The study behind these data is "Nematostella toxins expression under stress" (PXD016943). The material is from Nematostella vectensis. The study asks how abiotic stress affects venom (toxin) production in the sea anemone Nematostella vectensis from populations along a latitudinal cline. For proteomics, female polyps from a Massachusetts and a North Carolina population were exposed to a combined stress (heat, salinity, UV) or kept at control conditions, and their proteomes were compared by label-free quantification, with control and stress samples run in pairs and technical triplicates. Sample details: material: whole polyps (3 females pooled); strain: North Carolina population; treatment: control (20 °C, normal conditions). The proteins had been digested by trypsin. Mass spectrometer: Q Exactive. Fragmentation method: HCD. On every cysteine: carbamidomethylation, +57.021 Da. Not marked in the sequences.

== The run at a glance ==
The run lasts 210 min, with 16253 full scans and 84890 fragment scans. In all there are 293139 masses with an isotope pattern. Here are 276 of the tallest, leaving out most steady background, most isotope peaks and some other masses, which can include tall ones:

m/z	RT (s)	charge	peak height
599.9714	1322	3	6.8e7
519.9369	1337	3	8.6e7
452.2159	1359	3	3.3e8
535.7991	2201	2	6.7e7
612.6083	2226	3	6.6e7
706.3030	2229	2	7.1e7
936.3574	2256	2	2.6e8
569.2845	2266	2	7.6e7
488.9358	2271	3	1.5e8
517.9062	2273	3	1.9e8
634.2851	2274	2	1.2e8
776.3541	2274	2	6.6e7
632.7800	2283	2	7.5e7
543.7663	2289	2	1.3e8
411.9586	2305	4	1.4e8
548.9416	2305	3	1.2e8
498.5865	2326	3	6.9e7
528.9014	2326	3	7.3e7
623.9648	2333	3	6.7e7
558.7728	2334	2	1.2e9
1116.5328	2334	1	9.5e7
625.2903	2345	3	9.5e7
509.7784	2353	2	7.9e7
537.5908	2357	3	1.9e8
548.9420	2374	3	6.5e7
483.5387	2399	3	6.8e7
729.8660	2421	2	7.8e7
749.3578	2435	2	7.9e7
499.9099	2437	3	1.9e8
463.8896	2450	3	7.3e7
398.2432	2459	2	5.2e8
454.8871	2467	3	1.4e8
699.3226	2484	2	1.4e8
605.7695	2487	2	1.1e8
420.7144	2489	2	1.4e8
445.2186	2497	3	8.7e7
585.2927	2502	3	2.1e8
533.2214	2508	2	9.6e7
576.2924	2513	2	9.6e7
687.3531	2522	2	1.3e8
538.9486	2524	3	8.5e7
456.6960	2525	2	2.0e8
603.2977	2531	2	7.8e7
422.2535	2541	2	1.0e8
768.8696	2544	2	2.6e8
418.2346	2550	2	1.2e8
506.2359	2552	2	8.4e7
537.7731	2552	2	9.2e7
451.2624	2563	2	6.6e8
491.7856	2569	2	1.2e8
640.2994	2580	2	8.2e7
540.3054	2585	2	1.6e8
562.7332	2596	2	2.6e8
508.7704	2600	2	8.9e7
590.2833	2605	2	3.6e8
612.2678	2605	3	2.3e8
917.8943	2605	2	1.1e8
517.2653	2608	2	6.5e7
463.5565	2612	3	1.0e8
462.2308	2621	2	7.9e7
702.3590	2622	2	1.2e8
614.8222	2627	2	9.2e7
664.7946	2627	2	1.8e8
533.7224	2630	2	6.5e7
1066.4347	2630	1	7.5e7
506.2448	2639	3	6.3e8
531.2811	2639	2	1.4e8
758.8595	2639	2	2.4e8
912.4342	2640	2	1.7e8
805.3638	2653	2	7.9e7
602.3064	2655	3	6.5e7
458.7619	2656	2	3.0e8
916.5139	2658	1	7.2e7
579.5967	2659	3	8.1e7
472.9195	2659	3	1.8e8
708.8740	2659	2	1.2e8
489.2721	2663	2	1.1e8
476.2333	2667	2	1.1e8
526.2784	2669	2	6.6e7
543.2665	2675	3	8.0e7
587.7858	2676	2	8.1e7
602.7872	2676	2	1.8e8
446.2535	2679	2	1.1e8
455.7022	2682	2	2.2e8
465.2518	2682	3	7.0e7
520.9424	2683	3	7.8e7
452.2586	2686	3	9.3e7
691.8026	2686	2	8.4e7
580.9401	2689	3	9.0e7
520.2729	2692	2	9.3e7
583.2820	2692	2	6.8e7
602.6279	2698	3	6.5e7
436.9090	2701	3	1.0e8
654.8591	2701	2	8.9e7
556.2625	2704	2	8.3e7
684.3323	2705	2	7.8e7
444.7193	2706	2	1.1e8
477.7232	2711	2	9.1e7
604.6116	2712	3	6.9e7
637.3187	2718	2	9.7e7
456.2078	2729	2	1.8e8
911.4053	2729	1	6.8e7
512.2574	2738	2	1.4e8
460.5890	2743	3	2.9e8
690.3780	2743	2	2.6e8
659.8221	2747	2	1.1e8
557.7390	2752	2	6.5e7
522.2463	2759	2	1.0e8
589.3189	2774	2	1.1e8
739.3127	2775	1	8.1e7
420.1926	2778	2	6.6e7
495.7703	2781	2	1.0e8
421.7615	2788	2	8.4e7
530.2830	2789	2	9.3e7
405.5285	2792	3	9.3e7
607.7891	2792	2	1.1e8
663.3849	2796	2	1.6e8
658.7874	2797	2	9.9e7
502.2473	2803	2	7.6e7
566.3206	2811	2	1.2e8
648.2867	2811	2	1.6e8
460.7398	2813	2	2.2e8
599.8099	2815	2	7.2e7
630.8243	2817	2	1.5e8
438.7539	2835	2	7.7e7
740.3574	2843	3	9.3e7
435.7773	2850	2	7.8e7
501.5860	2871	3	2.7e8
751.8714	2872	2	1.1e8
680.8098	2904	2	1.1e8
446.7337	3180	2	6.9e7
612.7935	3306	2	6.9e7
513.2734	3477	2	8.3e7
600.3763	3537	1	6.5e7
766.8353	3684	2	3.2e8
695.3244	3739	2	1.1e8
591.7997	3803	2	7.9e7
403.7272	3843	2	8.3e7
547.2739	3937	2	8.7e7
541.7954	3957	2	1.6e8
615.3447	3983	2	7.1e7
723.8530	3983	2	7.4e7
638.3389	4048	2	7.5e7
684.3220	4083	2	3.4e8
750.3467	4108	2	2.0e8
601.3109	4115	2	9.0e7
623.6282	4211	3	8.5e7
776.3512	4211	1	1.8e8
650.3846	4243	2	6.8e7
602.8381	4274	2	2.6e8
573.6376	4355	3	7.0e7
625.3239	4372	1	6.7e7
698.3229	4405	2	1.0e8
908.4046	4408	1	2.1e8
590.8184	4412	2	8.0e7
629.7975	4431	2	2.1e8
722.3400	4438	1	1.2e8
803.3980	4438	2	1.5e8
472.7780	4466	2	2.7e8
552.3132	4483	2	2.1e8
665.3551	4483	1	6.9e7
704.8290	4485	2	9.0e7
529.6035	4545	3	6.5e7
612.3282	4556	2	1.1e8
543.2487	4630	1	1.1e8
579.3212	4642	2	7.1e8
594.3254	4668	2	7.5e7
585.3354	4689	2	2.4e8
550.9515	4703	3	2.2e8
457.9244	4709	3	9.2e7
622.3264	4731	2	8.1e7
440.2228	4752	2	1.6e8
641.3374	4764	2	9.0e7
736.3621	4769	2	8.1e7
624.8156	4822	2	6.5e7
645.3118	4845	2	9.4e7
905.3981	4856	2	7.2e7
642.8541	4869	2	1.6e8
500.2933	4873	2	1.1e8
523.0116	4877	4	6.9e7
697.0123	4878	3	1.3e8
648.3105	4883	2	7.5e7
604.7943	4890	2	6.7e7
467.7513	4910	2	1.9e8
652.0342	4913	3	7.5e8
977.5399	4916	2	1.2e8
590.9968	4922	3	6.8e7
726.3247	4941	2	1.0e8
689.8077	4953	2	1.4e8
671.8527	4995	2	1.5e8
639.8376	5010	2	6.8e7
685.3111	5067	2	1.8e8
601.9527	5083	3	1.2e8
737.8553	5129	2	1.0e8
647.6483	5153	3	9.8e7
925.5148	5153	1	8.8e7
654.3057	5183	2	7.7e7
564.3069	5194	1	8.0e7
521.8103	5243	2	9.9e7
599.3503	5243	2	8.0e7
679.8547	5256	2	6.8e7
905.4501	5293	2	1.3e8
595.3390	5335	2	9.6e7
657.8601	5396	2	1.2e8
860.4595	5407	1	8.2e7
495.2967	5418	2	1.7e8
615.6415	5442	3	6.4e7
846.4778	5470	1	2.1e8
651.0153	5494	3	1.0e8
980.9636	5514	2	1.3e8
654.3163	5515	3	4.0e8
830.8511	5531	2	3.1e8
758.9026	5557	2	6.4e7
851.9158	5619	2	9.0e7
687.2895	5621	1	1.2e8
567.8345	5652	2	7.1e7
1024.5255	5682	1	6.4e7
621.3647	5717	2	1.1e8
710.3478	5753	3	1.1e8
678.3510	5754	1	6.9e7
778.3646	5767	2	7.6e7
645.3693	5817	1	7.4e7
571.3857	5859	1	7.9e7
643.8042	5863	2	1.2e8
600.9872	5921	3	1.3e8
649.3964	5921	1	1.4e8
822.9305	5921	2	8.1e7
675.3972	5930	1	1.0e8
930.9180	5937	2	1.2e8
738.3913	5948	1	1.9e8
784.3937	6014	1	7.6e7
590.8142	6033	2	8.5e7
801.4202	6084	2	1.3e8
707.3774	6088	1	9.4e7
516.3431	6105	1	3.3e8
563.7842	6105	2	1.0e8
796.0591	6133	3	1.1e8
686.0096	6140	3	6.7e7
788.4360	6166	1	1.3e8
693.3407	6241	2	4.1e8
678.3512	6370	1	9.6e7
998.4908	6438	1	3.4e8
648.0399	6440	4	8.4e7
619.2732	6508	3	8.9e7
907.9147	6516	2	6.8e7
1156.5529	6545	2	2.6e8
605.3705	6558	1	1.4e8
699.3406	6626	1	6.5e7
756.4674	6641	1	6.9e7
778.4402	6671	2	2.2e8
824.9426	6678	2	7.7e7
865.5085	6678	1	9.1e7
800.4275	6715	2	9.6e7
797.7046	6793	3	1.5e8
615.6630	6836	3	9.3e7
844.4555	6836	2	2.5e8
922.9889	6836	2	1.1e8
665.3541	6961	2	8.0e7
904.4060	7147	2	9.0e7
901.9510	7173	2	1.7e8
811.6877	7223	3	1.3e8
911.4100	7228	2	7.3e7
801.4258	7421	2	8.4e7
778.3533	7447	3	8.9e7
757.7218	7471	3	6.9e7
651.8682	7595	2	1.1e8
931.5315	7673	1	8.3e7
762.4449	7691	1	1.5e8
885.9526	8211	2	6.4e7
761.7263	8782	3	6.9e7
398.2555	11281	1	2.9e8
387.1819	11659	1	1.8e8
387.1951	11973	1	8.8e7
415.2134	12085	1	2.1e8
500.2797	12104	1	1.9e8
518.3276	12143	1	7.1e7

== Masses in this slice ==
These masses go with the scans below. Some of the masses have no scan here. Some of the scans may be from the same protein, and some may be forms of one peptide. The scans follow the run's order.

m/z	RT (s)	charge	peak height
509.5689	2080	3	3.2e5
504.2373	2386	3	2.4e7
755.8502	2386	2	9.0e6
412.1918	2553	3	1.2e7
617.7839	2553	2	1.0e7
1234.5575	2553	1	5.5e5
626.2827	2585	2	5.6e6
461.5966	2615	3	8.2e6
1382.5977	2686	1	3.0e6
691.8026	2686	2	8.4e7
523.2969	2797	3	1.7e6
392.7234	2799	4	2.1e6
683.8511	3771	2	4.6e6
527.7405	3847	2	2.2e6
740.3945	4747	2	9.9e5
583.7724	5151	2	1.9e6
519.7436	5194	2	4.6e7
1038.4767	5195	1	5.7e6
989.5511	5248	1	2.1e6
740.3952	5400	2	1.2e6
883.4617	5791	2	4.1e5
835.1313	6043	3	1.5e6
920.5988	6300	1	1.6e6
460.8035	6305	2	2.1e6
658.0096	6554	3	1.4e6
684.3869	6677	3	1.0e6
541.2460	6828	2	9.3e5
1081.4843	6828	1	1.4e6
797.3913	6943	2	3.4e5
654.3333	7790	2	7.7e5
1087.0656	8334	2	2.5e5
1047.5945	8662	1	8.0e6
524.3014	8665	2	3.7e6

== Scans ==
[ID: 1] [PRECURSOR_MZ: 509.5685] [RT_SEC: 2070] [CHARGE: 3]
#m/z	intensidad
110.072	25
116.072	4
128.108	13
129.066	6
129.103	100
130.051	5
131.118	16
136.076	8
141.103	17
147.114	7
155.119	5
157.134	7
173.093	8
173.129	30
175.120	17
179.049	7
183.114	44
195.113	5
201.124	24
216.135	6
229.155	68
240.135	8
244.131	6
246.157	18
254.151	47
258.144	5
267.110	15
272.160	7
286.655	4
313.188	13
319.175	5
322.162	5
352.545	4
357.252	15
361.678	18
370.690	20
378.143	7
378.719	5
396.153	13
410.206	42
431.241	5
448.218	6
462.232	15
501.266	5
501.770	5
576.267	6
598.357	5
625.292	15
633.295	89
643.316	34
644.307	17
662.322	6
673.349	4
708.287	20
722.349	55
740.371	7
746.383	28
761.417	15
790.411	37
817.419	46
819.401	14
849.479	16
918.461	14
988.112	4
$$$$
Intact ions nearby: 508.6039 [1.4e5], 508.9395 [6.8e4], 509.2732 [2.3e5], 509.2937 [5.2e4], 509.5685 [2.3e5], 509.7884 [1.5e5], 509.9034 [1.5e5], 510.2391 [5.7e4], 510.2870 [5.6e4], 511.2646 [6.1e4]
Hits:
* KM[Oxidation]DSTEPPYSEAR - almost certain
Protein: Elongation factor 1-alpha (NEMVEDRAFT_v1g247215, A7SSW8)
Peak annotations: 136.076 imm. Y; 175.120 y1; 246.157 y2; 361.678 y6^2+; 410.206 y7^2+; 462.232 y4; 625.292 y5; 708.287 b6; 722.349 y6; 819.401 y7

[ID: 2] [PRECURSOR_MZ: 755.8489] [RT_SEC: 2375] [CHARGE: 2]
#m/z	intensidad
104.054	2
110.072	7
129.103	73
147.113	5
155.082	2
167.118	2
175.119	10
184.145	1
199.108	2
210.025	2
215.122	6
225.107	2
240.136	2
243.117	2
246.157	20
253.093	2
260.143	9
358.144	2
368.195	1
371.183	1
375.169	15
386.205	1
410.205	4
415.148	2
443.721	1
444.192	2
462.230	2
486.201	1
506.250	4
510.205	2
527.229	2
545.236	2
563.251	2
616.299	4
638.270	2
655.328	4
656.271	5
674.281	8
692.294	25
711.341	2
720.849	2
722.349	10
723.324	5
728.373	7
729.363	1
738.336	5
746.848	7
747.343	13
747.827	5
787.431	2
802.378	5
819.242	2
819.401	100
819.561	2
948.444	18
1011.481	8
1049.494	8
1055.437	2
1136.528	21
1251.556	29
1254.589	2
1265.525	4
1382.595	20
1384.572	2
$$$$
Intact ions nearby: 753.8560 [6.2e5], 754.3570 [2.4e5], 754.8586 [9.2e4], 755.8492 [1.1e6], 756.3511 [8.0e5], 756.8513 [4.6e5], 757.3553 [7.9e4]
Against scan 1, this peptide measures about 16.00 Da lighter. Shared peaks include that scan's y1, y2, y4, y6, y7 and y7^2+. Moved by the same mass: scan 1's b6 to 692.294.
Hits:
* KMDSTEPPYSEAR - almost certain
Protein: Elongation factor 1-alpha (NEMVEDRAFT_v1g247215, A7SSW8)
Peak annotations: 104.054 imm. M; 175.119 y1; 243.117 b2-NH3; 246.157 y2; 260.143 b2; 358.144 b3-NH3; 375.169 b3; 410.205 y7^2+; 444.192 b4-H2O; 462.230 y4; 545.236 b5-H2O; 563.251 b5; 674.281 b6-H2O; 692.294 b6; 722.349 y6; 746.848 prec-H2O^2+; 747.343 prec-H2O^2+ 13C; 802.378 y7-NH3; 819.401 y7; 948.444 y8; 1049.494 y9; 1136.528 y10; 1251.556 y11; 1382.595 y12

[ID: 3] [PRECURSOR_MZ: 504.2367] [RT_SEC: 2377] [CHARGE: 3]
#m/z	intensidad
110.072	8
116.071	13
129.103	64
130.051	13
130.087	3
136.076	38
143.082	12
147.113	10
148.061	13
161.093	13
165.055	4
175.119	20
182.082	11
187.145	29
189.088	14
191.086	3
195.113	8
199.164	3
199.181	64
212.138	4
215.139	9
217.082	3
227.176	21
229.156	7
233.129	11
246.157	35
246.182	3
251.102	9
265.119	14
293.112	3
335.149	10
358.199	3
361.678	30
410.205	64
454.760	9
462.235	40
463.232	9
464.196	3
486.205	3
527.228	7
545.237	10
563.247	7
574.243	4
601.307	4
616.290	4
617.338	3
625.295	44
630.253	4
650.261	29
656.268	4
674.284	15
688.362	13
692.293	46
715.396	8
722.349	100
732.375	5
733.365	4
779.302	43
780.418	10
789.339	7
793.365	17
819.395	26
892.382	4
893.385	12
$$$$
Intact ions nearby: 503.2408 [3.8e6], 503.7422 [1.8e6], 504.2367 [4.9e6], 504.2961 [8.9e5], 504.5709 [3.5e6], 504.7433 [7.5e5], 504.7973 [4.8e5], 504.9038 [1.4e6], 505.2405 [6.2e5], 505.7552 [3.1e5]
The same neutral mass as scan 2, in a different charge state and at about the same time. Shared peaks include that scan's b5, b6, y1, y2, y4, y6, y7 and y7^2+.
Hits:
* KMDSTEPPYSEAR - almost certain
Protein: Elongation factor 1-alpha (NEMVEDRAFT_v1g247215, A7SSW8)
Peak annotations: 136.076 imm. Y; 161.093 int ST-CO; 175.119 y1; 189.088 int ST; 195.113 int PP; 217.082 int SE; 246.157 y2; 251.102 int YS; 361.678 y6^2+; 410.205 y7^2+; 462.235 y4; 545.237 b5-H2O; 563.247 b5; 625.295 y5; 674.284 b6-H2O; 692.293 b6; 722.349 y6; 789.339 b7; 819.395 y7

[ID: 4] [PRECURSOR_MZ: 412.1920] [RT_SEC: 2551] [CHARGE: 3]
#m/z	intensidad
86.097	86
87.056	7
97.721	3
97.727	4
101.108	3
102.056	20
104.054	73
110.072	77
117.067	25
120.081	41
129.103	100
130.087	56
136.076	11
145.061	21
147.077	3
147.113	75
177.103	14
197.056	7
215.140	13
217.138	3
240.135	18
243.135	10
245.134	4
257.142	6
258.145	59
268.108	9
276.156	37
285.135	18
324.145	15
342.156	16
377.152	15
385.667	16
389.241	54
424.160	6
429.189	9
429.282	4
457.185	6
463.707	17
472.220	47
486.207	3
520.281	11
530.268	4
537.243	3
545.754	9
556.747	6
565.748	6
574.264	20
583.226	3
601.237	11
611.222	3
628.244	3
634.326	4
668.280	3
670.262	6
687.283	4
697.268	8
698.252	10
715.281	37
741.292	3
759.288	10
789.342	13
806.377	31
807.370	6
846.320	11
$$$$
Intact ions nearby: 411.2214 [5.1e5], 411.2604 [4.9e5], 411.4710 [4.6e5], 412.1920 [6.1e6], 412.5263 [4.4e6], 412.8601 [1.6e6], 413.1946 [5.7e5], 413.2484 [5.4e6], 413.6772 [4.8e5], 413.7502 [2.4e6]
Hits:
* SGFHGDNMLEK - almost certain
Protein: Elongation factor 1-alpha (NEMVEDRAFT_v1g247215, A7SSW8)
Peak annotations: 86.097 imm. L/I; 87.056 imm. N; 101.108 imm. K; 102.056 imm. E; 104.054 imm. M; 110.072 imm. H; 117.067 a2; 120.081 imm. F; 129.103 y1-H2O; 130.087 y1-NH3; 145.061 b2; 147.113 y1; 215.140 int LE-CO; 217.138 int ML-CO; 243.135 int LE; 245.134 int ML; 257.142 int FH-CO; 258.145 y2-H2O; 276.156 y2; 285.135 int FH; 342.156 int GFH; 389.241 y3; 424.160 int HGDN; 429.189 b4; 457.185 int FHGD; 463.707 y8-NH3^2+; 472.220 y8^2+; 486.207 b5; 520.281 y4; 537.243 y9-NH3^2+; 545.754 y9^2+; 565.748 y10-NH3^2+; 574.264 y10^2+; 583.226 b6-H2O; 601.237 b6; 634.326 y5; 687.283 a7; 697.268 b7-H2O; 698.252 b7-NH3; 715.281 b7; 789.342 y7-NH3; 806.377 y7; 846.320 b8

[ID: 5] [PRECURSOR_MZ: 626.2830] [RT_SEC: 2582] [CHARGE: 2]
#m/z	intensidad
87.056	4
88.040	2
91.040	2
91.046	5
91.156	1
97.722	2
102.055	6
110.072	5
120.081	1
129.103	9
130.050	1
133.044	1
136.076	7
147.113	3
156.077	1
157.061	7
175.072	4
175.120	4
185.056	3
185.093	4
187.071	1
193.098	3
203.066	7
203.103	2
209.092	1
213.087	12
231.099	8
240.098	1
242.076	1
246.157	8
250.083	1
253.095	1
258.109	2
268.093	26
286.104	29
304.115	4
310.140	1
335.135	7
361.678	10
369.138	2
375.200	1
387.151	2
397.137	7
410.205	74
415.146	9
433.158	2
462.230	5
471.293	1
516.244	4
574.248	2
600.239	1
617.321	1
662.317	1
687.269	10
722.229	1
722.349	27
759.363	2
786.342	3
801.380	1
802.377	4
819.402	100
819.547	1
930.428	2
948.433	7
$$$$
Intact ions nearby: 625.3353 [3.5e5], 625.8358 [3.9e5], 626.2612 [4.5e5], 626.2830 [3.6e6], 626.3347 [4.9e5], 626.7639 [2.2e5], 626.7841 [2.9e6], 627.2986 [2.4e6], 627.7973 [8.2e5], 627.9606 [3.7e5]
Relative to scan 2, this peptide measures about 259.13 Da lighter. Recurring here: scan 2's y1, y2, y4, y6, y7 and y7^2+. Moved by the same mass: scan 2's b5 to 304.115 (b3 here), b6 to 433.158 (b4 here).
Hits:
* DSTEPPYSEAR - almost certain
Protein: Elongation factor 1-alpha (NEMVEDRAFT_v1g247215, A7SSW8)
Peak annotations: 88.040 a1; 102.055 imm. E; 136.076 imm. Y; 175.072 a2; 175.120 y1; 185.056 b2-H2O; 203.066 b2; 203.103 int TE-CO; 213.087 int TE-H2O; 231.099 int TE; 246.157 y2; 286.104 b3-H2O; 304.115 b3; 361.678 y6^2+; 375.200 y3; 410.205 y7^2+; 415.146 b4-H2O; 433.158 b4; 462.230 y4; 516.244 y9-H2O^2+; 574.248 int PPYSE; 722.349 y6; 802.377 y7-NH3; 819.402 y7; 930.428 y8-H2O

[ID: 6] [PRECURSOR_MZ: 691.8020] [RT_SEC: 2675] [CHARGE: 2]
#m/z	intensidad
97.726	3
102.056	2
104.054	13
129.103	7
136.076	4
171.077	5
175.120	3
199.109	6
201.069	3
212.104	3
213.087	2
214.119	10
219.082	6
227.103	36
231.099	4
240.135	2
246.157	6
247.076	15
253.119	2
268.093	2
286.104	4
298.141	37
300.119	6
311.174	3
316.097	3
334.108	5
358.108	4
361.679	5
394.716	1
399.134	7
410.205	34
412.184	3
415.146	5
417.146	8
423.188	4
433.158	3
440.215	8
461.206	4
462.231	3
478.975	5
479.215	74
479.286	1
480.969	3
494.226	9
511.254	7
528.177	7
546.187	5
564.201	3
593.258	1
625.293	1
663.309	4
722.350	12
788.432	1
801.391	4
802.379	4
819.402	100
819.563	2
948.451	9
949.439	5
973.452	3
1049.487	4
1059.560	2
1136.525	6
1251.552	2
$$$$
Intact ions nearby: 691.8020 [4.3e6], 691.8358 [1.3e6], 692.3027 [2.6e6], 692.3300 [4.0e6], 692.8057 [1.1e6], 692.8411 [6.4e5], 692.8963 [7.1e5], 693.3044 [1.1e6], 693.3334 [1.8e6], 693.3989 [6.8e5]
Relative to scan 2, this peptide measures about 128.09 Da lighter. Shared peaks include scan 2's y4, y6, y7, y7^2+, y8, y9, y10 and y11. Shifted by that mass: scan 2's b3 to 247.076 (b2 here), b6 to 564.201 (b5 here).
Hits:
* MDSTEPPYSEAR - almost certain
Protein: Elongation factor 1-alpha (NEMVEDRAFT_v1g247215, A7SSW8)
Peak annotations: 102.056 imm. E; 104.054 imm. M; 136.076 imm. Y; 175.120 y1; 199.109 int EP-CO; 213.087 int TE-H2O; 219.082 a2; 227.103 int EP; 231.099 int TE; 246.157 y2; 247.076 b2; 316.097 b3-H2O; 334.108 b3; 361.679 y6^2+; 410.205 y7^2+; 417.146 b4-H2O; 433.158 int DSTE; 462.231 y4; 546.187 b5-H2O; 564.201 b5; 625.293 y5; 722.350 y6; 801.391 y7-H2O; 802.379 y7-NH3; 819.402 y7; 948.451 y8; 1049.487 y9; 1136.525 y10; 1251.552 y11

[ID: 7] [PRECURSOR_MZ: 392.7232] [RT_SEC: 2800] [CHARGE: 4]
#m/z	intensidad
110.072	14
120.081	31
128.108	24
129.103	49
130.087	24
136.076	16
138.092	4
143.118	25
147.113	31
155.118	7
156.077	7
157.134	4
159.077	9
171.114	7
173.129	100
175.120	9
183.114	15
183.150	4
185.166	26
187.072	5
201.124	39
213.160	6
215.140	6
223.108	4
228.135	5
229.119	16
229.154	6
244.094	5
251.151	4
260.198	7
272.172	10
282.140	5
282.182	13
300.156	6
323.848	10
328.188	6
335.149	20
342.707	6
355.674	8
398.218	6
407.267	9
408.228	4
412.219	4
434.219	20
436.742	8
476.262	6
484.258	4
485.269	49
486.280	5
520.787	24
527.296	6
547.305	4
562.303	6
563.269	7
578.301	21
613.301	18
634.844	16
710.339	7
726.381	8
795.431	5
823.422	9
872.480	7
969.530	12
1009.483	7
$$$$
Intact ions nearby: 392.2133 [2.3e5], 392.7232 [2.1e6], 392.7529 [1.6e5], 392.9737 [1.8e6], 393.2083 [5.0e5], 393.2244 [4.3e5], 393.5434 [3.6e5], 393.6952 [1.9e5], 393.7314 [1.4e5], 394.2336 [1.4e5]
Hits:
* VTVIDAPGHRDFIK - almost certain
Protein: Elongation factor 1-alpha (NEMVEDRAFT_v1g247215, A7SSW8)
Peak annotations: 110.072 imm. H; 120.081 imm. F; 129.103 y1-H2O; 130.087 y1-NH3; 147.113 y1; 159.077 int DA-CO; 173.129 a2; 183.114 b2-H2O; 185.166 int VI-CO; 187.072 int DA; 201.124 b2; 213.160 int VI; 229.119 int ID; 260.198 y2; 282.182 b3-H2O; 300.156 int IDA; 323.848 y8^3+; 328.188 int VID; 407.267 y3; 408.228 y6^2+; 436.742 y7^2+; 476.262 y8-H2O^2+; 485.269 y8^2+; 520.787 y9^2+; 563.269 int PGHRD; 578.301 y10^2+; 634.844 y11^2+; 710.339 int PGHRDF; 726.381 y13-NH3^2+; 872.480 y7; 969.530 y8

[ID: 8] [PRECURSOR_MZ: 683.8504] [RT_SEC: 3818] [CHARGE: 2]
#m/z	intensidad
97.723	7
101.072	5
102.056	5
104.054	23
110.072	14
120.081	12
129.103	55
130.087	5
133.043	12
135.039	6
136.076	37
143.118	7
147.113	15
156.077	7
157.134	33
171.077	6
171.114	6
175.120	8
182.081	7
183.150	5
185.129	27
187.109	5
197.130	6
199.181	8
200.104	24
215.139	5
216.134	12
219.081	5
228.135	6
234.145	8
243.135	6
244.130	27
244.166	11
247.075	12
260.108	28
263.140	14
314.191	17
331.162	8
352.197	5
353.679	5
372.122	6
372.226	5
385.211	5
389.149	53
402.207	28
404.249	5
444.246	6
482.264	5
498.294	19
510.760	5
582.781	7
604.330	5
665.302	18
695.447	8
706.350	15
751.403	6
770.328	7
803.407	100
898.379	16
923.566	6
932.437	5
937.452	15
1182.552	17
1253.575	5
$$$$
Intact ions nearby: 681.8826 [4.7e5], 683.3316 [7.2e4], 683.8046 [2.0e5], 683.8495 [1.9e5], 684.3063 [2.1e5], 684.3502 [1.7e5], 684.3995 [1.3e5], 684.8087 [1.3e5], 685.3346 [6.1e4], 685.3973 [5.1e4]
Hits:
* IASGTGEFEAGISK - almost certain
Protein: Elongation factor 1-alpha (NEMVEDRAFT_v1g247215, A7SSW8)
Peak annotations: 102.056 imm. E; 120.081 imm. F; 129.103 y1-H2O; 130.087 y1-NH3; 147.113 y1; 157.134 a2; 185.129 b2; 216.134 y2-H2O; 234.145 y2; 244.166 a3; 404.249 y4; 510.760 y10-H2O^2+; 582.781 y12-H2O^2+; 604.330 y6; 751.403 y7; 937.452 y9; 1182.552 y12

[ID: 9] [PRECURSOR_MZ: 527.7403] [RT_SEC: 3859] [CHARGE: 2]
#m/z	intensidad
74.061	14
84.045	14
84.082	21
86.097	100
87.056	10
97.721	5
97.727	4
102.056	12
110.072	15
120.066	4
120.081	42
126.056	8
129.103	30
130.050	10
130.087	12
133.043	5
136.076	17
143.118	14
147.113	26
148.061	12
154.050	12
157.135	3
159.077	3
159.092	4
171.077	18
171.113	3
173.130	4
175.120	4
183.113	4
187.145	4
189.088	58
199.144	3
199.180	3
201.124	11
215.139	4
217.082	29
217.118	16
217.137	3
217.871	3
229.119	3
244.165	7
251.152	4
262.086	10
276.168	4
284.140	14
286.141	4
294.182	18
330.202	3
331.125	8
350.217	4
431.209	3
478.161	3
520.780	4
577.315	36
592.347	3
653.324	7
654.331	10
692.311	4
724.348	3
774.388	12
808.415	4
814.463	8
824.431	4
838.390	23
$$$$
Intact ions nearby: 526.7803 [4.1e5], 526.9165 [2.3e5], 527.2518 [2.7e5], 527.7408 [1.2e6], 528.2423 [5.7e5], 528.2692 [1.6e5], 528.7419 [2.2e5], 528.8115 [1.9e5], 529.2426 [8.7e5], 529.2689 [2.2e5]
Hits:
* SENM[Oxidation]PWFK - almost certain
Protein: Elongation factor 1-alpha (NEMVEDRAFT_v1g247215, A7SSW8)
Peak annotations: 84.045 imm. E-H2O; 84.082 imm. K-NH3; 87.056 imm. N; 102.056 imm. E; 120.081 imm. F; 129.103 y1-H2O; 130.087 y1-NH3; 147.113 y1; 159.092 imm. W; 189.088 a2; 217.082 b2; 294.182 y2; 331.125 b3; 431.209 int PWF; 478.161 b4; 577.315 y4; 724.348 y5; 838.390 y6

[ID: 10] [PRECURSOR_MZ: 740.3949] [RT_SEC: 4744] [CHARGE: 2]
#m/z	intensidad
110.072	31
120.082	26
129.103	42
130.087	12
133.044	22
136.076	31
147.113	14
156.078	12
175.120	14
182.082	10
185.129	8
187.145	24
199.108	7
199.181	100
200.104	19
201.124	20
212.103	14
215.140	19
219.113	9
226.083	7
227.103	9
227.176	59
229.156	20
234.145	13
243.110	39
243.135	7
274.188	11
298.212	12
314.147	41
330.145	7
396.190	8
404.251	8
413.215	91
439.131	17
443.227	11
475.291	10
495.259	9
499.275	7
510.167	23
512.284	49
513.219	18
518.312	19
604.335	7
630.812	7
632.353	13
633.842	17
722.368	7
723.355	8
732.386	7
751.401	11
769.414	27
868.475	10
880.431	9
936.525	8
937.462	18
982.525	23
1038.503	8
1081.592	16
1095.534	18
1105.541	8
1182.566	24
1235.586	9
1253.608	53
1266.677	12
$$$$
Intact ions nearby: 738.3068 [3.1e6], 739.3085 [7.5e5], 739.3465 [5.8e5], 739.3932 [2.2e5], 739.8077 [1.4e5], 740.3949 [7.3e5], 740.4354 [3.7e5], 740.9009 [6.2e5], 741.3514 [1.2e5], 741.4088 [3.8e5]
Relative to scan 8, this peptide measures about 113.09 Da heavier. Shared peaks include scan 8's y1, y2, y4, y6, y7, y9 and y12. Moved by the same mass: that scan's b2 to 298.212 (b3 here).
Hits:
* IIASGTGEFEAGISK - almost certain
Protein: Elongation factor 1-alpha (NEMVEDRAFT_v1g247215, A7SSW8)
Peak annotations: 120.082 imm. F; 129.103 y1-H2O; 130.087 y1-NH3; 147.113 y1; 199.181 a2; 227.176 b2; 234.145 y2; 298.212 b3; 404.251 y4; 475.291 y5; 604.335 y6; 751.401 y7; 937.462 y9; 1038.503 y10; 1095.534 y11; 1182.566 y12; 1235.586 y13-H2O; 1253.608 y13

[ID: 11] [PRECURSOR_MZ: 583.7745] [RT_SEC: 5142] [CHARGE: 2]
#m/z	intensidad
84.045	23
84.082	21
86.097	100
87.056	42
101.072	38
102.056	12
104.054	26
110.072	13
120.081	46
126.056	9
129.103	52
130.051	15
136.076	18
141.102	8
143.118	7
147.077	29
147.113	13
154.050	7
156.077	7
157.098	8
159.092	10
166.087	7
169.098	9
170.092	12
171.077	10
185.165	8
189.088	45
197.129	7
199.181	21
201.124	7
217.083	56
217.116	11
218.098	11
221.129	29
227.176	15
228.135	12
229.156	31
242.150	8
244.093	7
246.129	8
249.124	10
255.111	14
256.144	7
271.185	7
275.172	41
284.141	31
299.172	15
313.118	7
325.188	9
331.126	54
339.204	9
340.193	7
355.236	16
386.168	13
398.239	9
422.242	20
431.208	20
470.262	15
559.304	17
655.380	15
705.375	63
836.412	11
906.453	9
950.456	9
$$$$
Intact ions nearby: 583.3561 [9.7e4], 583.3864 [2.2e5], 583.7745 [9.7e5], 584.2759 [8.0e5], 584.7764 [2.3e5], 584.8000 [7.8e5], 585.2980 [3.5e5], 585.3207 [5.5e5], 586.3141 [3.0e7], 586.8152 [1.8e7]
Compared with scan 9, the neutral mass is about 112.07 Da heavier. The peaks in common include that scan's b2 and b3. Shifted by that mass: that scan's y5 to 836.412 (y6 here), y6 to 950.456 (y7 here).
Hits:
* SENMPWFKQ - almost certain
Protein: Elongation factor 1-alpha (NEMVEDRAFT_v1g247215, A7SSW8)
Peak annotations: 84.045 imm. E-H2O; 84.082 imm. K-NH3; 87.056 imm. N; 101.072 imm. Q; 102.056 imm. E; 104.054 imm. M; 120.081 imm. F; 130.051 y1-NH3; 147.077 y1; 159.092 imm. W; 189.088 a2; 217.083 b2; 275.172 y2; 313.118 b3-H2O; 331.126 b3; 422.242 y3; 431.208 int PWF; 559.304 int PWFK; 705.375 y5; 836.412 y6; 950.456 y7

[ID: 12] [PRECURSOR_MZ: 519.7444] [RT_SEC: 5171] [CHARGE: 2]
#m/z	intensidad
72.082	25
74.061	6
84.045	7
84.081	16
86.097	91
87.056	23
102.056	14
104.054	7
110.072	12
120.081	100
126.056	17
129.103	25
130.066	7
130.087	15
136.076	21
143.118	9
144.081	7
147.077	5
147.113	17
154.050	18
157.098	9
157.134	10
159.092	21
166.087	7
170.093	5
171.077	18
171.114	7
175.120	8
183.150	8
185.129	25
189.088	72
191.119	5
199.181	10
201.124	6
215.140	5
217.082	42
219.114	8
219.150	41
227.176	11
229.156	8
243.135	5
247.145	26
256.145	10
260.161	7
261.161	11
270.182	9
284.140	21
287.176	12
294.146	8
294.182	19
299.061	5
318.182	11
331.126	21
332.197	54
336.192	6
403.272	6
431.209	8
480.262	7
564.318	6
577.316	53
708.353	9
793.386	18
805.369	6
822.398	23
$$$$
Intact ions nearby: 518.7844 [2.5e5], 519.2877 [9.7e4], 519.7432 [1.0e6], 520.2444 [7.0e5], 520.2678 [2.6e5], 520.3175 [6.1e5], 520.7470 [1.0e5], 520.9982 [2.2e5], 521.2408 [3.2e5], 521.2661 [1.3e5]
Against scan 9, this peptide measures about 15.99 Da lighter. The peaks in common include scan 9's b2, b3, y1, y2 and y4. Moved by the same mass: that scan's y5 to 708.353, y6 to 822.398.
Hits:
* SENMPWFK - almost certain
Protein: Elongation factor 1-alpha (NEMVEDRAFT_v1g247215, A7SSW8)
Peak annotations: 84.045 imm. E-H2O; 84.081 imm. K-NH3; 87.056 imm. N; 102.056 imm. E; 104.054 imm. M; 120.081 imm. F; 129.103 y1-H2O; 130.087 y1-NH3; 147.113 y1; 159.092 imm. W; 189.088 a2; 217.082 b2; 294.182 y2; 331.126 b3; 431.209 int PWF; 480.262 y3; 577.316 y4; 708.353 y5; 805.369 y6-NH3; 822.398 y6

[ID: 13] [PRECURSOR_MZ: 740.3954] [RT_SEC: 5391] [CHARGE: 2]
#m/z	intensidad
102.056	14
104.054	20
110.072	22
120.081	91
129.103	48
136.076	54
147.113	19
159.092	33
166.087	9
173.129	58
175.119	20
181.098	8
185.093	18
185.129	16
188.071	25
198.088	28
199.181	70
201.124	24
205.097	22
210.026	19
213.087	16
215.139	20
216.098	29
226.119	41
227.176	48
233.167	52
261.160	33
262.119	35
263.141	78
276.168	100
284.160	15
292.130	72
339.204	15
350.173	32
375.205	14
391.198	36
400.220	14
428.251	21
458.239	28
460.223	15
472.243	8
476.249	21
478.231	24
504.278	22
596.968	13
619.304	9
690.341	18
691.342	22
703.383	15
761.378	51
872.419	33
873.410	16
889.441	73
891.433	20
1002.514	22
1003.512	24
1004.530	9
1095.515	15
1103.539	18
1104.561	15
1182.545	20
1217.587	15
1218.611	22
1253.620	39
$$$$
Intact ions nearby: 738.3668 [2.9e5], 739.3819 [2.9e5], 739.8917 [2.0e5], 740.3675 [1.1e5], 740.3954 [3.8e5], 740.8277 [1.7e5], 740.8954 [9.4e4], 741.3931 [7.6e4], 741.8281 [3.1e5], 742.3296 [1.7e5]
Hits:
* IIASGTGEFEAGISK - about even
Protein: Elongation factor 1-alpha (NEMVEDRAFT_v1g247215, A7SSW8), if the peptide is right
Peak annotations: 102.056 imm. E; 120.081 imm. F; 129.103 y1-H2O; 147.113 y1; 199.181 a2; 227.176 b2; 460.223 y9-H2O^2+; 1095.515 y11; 1182.545 y12; 1253.620 y13

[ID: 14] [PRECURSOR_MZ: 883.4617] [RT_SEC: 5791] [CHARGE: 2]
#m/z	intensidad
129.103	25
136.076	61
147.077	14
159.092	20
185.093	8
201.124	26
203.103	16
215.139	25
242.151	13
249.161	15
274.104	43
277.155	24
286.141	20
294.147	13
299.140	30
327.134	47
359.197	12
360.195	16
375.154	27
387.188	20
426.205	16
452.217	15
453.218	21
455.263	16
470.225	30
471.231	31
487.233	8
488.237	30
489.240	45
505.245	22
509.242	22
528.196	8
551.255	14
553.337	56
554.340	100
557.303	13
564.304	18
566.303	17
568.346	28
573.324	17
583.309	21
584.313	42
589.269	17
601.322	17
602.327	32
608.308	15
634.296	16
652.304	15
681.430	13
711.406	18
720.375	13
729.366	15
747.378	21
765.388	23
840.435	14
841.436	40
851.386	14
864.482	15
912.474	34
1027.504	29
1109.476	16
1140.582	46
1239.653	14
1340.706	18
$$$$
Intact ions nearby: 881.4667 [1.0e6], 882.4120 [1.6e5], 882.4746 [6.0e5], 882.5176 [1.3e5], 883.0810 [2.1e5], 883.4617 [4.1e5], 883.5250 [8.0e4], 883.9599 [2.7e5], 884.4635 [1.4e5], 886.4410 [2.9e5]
Hits:
* YYVTVIDAPGHRDFI - highly likely
Protein: Elongation factor 1-alpha (NEMVEDRAFT_v1g247215, A7SSW8)
Peak annotations: 136.076 imm. Y; 299.140 a2; 327.134 b2; 426.205 b3; 505.245 y9-H2O^2+; 509.242 b4-H2O; 608.308 b5-H2O; 841.436 y7; 912.474 y8; 1027.504 y9; 1140.582 y10; 1239.653 y11; 1340.706 y12

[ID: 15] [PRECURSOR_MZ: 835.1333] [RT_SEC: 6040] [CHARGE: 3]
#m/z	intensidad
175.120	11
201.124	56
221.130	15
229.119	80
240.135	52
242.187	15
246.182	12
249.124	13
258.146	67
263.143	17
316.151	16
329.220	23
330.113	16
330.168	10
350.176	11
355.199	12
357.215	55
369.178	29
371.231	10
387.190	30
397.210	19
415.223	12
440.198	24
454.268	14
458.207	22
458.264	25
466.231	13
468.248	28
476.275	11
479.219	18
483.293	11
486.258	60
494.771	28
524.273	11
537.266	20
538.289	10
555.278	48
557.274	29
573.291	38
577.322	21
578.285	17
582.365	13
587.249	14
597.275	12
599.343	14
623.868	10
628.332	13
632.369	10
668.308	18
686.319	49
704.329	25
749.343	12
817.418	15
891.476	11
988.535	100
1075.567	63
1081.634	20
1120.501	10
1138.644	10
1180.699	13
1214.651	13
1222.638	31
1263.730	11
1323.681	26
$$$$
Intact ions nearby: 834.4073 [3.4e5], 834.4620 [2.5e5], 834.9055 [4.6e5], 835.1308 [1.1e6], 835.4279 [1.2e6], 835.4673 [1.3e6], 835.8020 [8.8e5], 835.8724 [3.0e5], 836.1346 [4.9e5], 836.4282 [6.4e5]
Hits:
* VETGVLKPGTVVTFSPSNITTEVK - almost certain
Protein: Elongation factor 1-alpha (NEMVEDRAFT_v1g247215, A7SSW8)
Peak annotations: 201.124 a2; 221.130 int TF-CO; 229.119 b2; 240.135 int TGV-H2O; 242.187 int LK; 246.182 y2; 249.124 int TF; 258.146 int TGV; 330.168 b3; 355.199 int PGTV; 357.215 y3-H2O; 369.178 b4-H2O; 371.231 int TGVL; 387.190 b4; 454.268 int PGTVV; 458.264 y4-H2O; 468.248 b5-H2O; 476.275 y4; 486.258 b5; 494.771 y9^2+; 538.289 y10^2+; 577.322 y5; 599.343 b6; 632.369 b13-H2O^2+; 891.476 y8; 988.535 y9; 1075.567 y10; 1081.634 b11; 1180.699 b12; 1222.638 y11; 1263.730 b13-H2O; 1323.681 y12

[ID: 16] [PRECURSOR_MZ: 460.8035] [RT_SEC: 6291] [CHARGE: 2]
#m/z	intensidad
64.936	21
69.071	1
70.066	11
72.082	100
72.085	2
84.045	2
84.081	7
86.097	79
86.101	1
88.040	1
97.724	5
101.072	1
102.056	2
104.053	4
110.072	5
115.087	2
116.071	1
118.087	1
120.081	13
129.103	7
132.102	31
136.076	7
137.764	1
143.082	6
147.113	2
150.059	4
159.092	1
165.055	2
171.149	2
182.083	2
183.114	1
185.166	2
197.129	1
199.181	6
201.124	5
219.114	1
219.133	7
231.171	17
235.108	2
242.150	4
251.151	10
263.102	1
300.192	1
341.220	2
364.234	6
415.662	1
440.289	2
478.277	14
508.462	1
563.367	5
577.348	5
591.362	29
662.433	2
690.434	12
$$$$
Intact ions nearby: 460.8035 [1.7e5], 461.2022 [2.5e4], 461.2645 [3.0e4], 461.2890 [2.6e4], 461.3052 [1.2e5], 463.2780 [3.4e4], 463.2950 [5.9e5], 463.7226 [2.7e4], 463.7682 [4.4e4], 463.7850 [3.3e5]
Hits:
* IHINIVVI - almost certain
Protein: Elongation factor 1-alpha (NEMVEDRAFT_v1g247215, A7SSW8)
Peak annotations: 72.082 imm. V; 86.097 imm. L/I; 110.072 imm. H; 132.102 y1; 231.171 y2; 251.151 b2; 341.220 int INI; 364.234 b3; 440.289 int INIV; 478.277 b4; 563.367 a5; 591.362 b5; 662.433 a6; 690.434 b6

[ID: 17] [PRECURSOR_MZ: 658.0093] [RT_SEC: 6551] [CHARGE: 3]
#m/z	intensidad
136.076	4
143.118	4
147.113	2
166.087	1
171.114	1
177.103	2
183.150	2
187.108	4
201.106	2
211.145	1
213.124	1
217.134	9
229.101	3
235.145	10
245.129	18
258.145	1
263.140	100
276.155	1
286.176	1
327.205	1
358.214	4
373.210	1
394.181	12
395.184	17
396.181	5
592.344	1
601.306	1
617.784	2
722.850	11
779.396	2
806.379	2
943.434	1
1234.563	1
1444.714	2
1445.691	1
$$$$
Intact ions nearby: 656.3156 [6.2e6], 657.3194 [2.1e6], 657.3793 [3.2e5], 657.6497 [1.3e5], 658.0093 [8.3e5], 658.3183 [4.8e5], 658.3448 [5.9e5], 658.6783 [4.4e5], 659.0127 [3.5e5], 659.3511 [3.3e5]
Compared with scan 4, the neutral mass is about 737.45 Da heavier. The peaks in common include scan 4's y1, y2 and y7.
Hits:
* AVPFIPISGFHGDNMLEK - highly likely
Protein: Elongation factor 1-alpha (NEMVEDRAFT_v1g247215, A7SSW8)
Peak annotations: 143.118 a2; 147.113 y1; 171.114 b2; 258.145 y2-H2O; 276.155 y2; 395.184 y7-NH3^2+; 601.306 y16^3+; 617.784 y11^2+; 722.850 y13^2+; 779.396 y14^2+; 806.379 y7; 943.434 y8; 1234.563 y11; 1444.714 y13

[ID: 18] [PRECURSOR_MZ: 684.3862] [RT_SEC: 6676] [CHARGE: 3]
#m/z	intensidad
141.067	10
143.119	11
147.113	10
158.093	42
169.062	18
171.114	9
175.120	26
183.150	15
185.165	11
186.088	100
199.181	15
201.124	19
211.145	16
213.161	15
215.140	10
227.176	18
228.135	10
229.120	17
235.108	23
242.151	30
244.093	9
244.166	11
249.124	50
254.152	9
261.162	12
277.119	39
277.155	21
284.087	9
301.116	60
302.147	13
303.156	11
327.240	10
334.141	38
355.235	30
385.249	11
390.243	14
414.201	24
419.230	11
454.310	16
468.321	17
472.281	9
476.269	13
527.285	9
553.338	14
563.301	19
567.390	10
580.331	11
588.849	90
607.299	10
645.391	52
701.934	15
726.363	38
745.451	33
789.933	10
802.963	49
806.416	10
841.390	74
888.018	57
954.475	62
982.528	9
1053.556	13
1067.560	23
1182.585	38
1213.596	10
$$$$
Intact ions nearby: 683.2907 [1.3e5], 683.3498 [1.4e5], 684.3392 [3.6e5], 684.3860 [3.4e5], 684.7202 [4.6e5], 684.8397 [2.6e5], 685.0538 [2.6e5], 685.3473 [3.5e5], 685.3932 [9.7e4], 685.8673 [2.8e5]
Hits:
* FEGLDSILPPSRPSGLPLR - almost certain
Protein: Elongation factor 1-alpha (NEMVEDRAFT_v1g247215, A7SSW8)
Peak annotations: 158.093 y1-NH3; 175.120 y1; 249.124 a2; 277.119 b2; 334.141 b3; 580.331 y11-NH3^2+; 588.849 y11^2+; 645.391 y12^2+; 701.934 y13^2+; 745.451 y14^2+; 802.963 y15^2+; 888.018 y17^2+

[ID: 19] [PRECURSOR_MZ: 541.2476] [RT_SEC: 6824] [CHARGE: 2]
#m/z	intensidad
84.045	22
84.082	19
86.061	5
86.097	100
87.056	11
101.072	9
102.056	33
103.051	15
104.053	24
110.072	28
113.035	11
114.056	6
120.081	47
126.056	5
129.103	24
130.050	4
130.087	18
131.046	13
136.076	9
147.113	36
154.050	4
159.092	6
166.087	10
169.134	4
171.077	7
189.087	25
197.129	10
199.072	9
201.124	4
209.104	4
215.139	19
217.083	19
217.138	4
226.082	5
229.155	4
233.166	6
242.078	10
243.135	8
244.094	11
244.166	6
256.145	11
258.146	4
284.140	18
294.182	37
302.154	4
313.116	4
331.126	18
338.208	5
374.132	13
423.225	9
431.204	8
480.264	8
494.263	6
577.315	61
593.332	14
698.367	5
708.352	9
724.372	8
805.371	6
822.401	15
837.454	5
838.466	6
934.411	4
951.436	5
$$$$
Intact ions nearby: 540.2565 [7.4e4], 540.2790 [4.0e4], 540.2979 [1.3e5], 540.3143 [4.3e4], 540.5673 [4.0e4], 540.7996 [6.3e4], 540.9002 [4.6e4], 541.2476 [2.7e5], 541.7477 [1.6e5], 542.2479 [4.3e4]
Compared with scan 12, this peptide measures about 43.01 Da heavier. Shared peaks include that scan's y1, y2, y3, y4, y5 and y6. Moved by the same mass: that scan's b3 to 374.132.
Hits:
* [Carbamyl]-SENMPWFK - highly likely
Protein: Elongation factor 1-alpha (NEMVEDRAFT_v1g247215, A7SSW8)
Peak annotations: 84.045 imm. E-H2O; 84.082 imm. K-NH3; 87.056 imm. N; 102.056 imm. E; 103.051 a1; 104.053 imm. M; 120.081 imm. F; 129.103 y1-H2O; 130.087 y1-NH3; 131.046 b1; 147.113 y1; 159.092 imm. W; 242.078 b2-H2O; 294.182 y2; 374.132 b3; 480.264 y3; 577.315 y4; 708.352 y5; 805.371 y6-NH3; 822.401 y6; 934.411 y7-NH3; 951.436 y7

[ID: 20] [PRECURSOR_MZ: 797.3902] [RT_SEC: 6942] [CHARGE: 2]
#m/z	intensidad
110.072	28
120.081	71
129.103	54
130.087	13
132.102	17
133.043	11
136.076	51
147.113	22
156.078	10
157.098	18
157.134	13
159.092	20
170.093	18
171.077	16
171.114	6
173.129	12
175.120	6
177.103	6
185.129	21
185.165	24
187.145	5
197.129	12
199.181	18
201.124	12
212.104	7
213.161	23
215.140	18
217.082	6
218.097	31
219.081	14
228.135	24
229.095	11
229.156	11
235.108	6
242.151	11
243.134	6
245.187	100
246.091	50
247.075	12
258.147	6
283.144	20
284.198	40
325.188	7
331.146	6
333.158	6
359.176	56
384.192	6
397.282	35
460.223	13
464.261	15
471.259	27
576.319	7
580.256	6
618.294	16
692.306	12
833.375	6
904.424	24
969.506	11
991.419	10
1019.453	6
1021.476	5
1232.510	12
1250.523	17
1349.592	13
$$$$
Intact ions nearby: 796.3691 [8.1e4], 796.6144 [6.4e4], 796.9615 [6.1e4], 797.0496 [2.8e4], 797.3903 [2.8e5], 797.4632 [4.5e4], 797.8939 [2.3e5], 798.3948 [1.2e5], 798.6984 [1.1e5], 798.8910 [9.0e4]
Hits:
* NMITGTSQADCAVLI - almost certain
Protein: Elongation factor 1-alpha (NEMVEDRAFT_v1g247215, A7SSW8)
Peak annotations: 132.102 y1; 133.043 imm. C(cam); 218.097 a2; 245.187 y2; 246.091 b2; 284.198 int AVL; 331.146 int CAV; 359.176 b3; 397.282 y4-H2O; 460.223 b4; 618.294 b6; 904.424 b9; 1019.453 b10; 1232.510 b12-H2O; 1250.523 b12; 1349.592 b13

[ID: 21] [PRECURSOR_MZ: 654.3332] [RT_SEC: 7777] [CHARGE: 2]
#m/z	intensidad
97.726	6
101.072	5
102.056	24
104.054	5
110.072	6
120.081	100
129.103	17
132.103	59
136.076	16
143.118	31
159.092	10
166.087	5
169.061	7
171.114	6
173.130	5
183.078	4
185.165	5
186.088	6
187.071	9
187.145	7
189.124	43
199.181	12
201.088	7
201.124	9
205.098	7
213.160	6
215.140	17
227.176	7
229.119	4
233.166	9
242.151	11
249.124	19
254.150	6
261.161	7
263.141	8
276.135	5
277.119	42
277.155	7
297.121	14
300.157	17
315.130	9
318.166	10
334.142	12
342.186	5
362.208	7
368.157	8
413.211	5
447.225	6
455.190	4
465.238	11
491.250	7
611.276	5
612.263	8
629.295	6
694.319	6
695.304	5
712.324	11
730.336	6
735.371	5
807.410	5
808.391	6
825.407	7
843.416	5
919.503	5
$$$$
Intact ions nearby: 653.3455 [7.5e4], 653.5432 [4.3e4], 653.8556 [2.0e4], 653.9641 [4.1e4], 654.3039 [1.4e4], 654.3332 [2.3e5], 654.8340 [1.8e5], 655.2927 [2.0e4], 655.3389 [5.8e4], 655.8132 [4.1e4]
Hits:
* EANASGVTLFEGL - almost certain
Protein: Elongation factor 1-alpha (NEMVEDRAFT_v1g247215, A7SSW8)
Peak annotations: 102.056 a1; 120.081 imm. F; 132.103 y1; 169.061 int EG-H2O; 171.114 y2-H2O; 173.130 int VT-CO; 183.078 b2-H2O; 186.088 int AN; 187.071 int EG; 187.145 int TL-CO; 189.124 y2; 201.088 b2; 201.124 int VT; 215.140 int TL; 233.166 int LF-CO; 249.124 int FE-CO; 261.161 int LF; 277.119 int FE; 297.121 b3-H2O; 300.157 y3-H2O; 315.130 b3; 318.166 y3; 334.142 int FEG; 362.208 int TLF; 368.157 b4-H2O; 447.225 y4-H2O; 455.190 b5-H2O; 465.238 y4; 491.250 int TLFE; 611.276 b7-H2O; 612.263 b7-NH3; 629.295 b7; 712.324 b8-H2O; 730.336 b8; 825.407 b9-H2O; 843.416 b9

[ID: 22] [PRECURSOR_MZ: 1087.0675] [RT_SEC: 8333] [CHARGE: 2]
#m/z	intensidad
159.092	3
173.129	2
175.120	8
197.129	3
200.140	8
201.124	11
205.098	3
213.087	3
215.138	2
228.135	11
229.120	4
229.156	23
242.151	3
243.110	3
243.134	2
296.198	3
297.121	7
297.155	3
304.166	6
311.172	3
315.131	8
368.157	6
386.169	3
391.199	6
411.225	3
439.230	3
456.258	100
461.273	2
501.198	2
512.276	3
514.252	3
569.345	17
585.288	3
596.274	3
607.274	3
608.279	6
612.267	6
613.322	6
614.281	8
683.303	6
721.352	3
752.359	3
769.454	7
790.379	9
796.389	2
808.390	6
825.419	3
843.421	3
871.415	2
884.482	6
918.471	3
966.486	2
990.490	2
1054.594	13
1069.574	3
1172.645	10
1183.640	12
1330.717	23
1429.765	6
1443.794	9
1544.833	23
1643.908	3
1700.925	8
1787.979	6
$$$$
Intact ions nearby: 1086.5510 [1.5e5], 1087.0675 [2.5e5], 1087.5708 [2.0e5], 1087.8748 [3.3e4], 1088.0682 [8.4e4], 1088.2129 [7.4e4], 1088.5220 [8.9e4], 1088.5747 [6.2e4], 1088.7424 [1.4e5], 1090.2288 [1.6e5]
Against scan 21, the neutral mass is about 865.47 Da heavier. The peaks in common include that scan's b3 and b9. Shifted by that mass: scan 21's y2 to 1054.594 (y10 here), y3 to 1183.640 (y11 here), y4 to 1330.717 (y12 here).
Hits:
* EANASGVTLFEGLDSILPPSR - almost certain
Protein: Elongation factor 1-alpha (NEMVEDRAFT_v1g247215, A7SSW8)
Peak annotations: 173.129 int VT-CO; 175.120 y1; 197.129 int TL-H2O; 201.124 int VT; 215.138 int TL; 229.120 int LD; 297.121 b3-H2O; 315.131 b3; 368.157 b4-H2O; 386.169 b4; 439.230 y4-NH3; 456.258 y4; 569.345 y5; 612.267 b7-NH3; 769.454 y7; 825.419 b9-H2O; 843.421 b9; 884.482 y8; 990.490 b10; 1054.594 y10; 1183.640 y11; 1330.717 y12; 1443.794 y13; 1544.833 y14; 1643.908 y15; 1700.925 y16; 1787.979 y17

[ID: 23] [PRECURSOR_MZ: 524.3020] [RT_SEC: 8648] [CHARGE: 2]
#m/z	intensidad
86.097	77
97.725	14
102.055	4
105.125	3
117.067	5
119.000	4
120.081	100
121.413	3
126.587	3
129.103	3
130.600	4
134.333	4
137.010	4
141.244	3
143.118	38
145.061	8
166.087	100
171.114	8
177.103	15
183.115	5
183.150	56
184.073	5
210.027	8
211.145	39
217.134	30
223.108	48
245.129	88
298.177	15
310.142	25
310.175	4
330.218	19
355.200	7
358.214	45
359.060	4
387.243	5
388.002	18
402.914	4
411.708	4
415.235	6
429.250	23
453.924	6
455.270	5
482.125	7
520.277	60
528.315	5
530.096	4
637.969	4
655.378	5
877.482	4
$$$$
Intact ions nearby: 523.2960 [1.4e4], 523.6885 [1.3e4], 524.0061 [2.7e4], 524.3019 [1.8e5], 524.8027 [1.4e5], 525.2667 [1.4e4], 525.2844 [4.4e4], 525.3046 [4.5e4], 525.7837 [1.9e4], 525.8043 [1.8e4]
Hits:
* AVPFIPISGF - almost certain
Protein: Elongation factor 1-alpha (NEMVEDRAFT_v1g247215, A7SSW8)
Peak annotations: 86.097 imm. L/I; 117.067 int SG-CO; 120.081 imm. F; 143.118 a2; 145.061 int SG; 166.087 y1; 171.114 b2; 183.150 int IP-CO; 211.145 int IP; 217.134 int PF-CO; 223.108 y2; 245.129 int PF; 298.177 int PIS; 310.142 y3; 355.200 int PISG; 358.214 int PFI; 415.235 b4; 520.277 y5; 528.315 b5; 877.482 y8

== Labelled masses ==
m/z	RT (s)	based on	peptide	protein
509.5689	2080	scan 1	KM[Oxidation]DSTEPPYSEAR	Elongation factor 1-alpha (A7SSW8)
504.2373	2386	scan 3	KMDSTEPPYSEAR	Elongation factor 1-alpha (A7SSW8)
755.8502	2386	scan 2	KMDSTEPPYSEAR	Elongation factor 1-alpha (A7SSW8)
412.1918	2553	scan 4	SGFHGDNMLEK	Elongation factor 1-alpha (A7SSW8)
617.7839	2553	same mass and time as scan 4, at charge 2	SGFHGDNMLEK	Elongation factor 1-alpha (A7SSW8)
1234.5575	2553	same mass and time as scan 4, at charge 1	SGFHGDNMLEK	Elongation factor 1-alpha (A7SSW8)
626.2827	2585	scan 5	DSTEPPYSEAR	Elongation factor 1-alpha (A7SSW8)
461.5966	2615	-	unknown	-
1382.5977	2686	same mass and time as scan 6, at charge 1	MDSTEPPYSEAR	Elongation factor 1-alpha (A7SSW8)
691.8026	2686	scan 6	MDSTEPPYSEAR	Elongation factor 1-alpha (A7SSW8)
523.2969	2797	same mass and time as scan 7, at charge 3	VTVIDAPGHRDFIK	Elongation factor 1-alpha (A7SSW8)
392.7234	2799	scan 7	VTVIDAPGHRDFIK	Elongation factor 1-alpha (A7SSW8)
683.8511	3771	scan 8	IASGTGEFEAGISK	Elongation factor 1-alpha (A7SSW8)
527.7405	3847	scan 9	SENM[Oxidation]PWFK	Elongation factor 1-alpha (A7SSW8)
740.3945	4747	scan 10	IIASGTGEFEAGISK	Elongation factor 1-alpha (A7SSW8)
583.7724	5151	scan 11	SENMPWFKQ	Elongation factor 1-alpha (A7SSW8)
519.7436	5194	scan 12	SENMPWFK	Elongation factor 1-alpha (A7SSW8)
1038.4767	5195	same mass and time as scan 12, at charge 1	SENMPWFK	Elongation factor 1-alpha (A7SSW8)
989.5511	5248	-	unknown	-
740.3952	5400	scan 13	IIASGTGEFEAGISK (only a guess)	Elongation factor 1-alpha (A7SSW8), if the peptide is right
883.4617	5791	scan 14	YYVTVIDAPGHRDFI	Elongation factor 1-alpha (A7SSW8)
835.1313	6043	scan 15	VETGVLKPGTVVTFSPSNITTEVK	Elongation factor 1-alpha (A7SSW8)
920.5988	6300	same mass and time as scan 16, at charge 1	IHINIVVI	Elongation factor 1-alpha (A7SSW8)
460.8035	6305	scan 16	IHINIVVI	Elongation factor 1-alpha (A7SSW8)
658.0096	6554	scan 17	AVPFIPISGFHGDNMLEK	Elongation factor 1-alpha (A7SSW8)
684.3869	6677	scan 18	FEGLDSILPPSRPSGLPLR	Elongation factor 1-alpha (A7SSW8)
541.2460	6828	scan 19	[Carbamyl]-SENMPWFK	Elongation factor 1-alpha (A7SSW8)
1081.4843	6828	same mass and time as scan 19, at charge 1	[Carbamyl]-SENMPWFK	Elongation factor 1-alpha (A7SSW8)
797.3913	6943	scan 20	NMITGTSQADCAVLI	Elongation factor 1-alpha (A7SSW8)
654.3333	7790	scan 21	EANASGVTLFEGL	Elongation factor 1-alpha (A7SSW8)
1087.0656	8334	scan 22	EANASGVTLFEGLDSILPPSR	Elongation factor 1-alpha (A7SSW8)
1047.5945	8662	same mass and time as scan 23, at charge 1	AVPFIPISGF	Elongation factor 1-alpha (A7SSW8)
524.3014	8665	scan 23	AVPFIPISGF	Elongation factor 1-alpha (A7SSW8)

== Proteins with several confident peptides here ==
- Scans 1, 2, 3, 4, 5, 6, 7, 8, 9, 10, 11, 12, 14, 15, 16, 17, 18, 19, 20, 21, 22 and 23: 18 peptides of Elongation factor 1-alpha (NEMVEDRAFT_v1g247215, A7SSW8). These scans cover residues 6-13, 85-129, 154-166, 187-213, 226-253 and 273-296 of its 472 residues. Scan 13 may belong here too.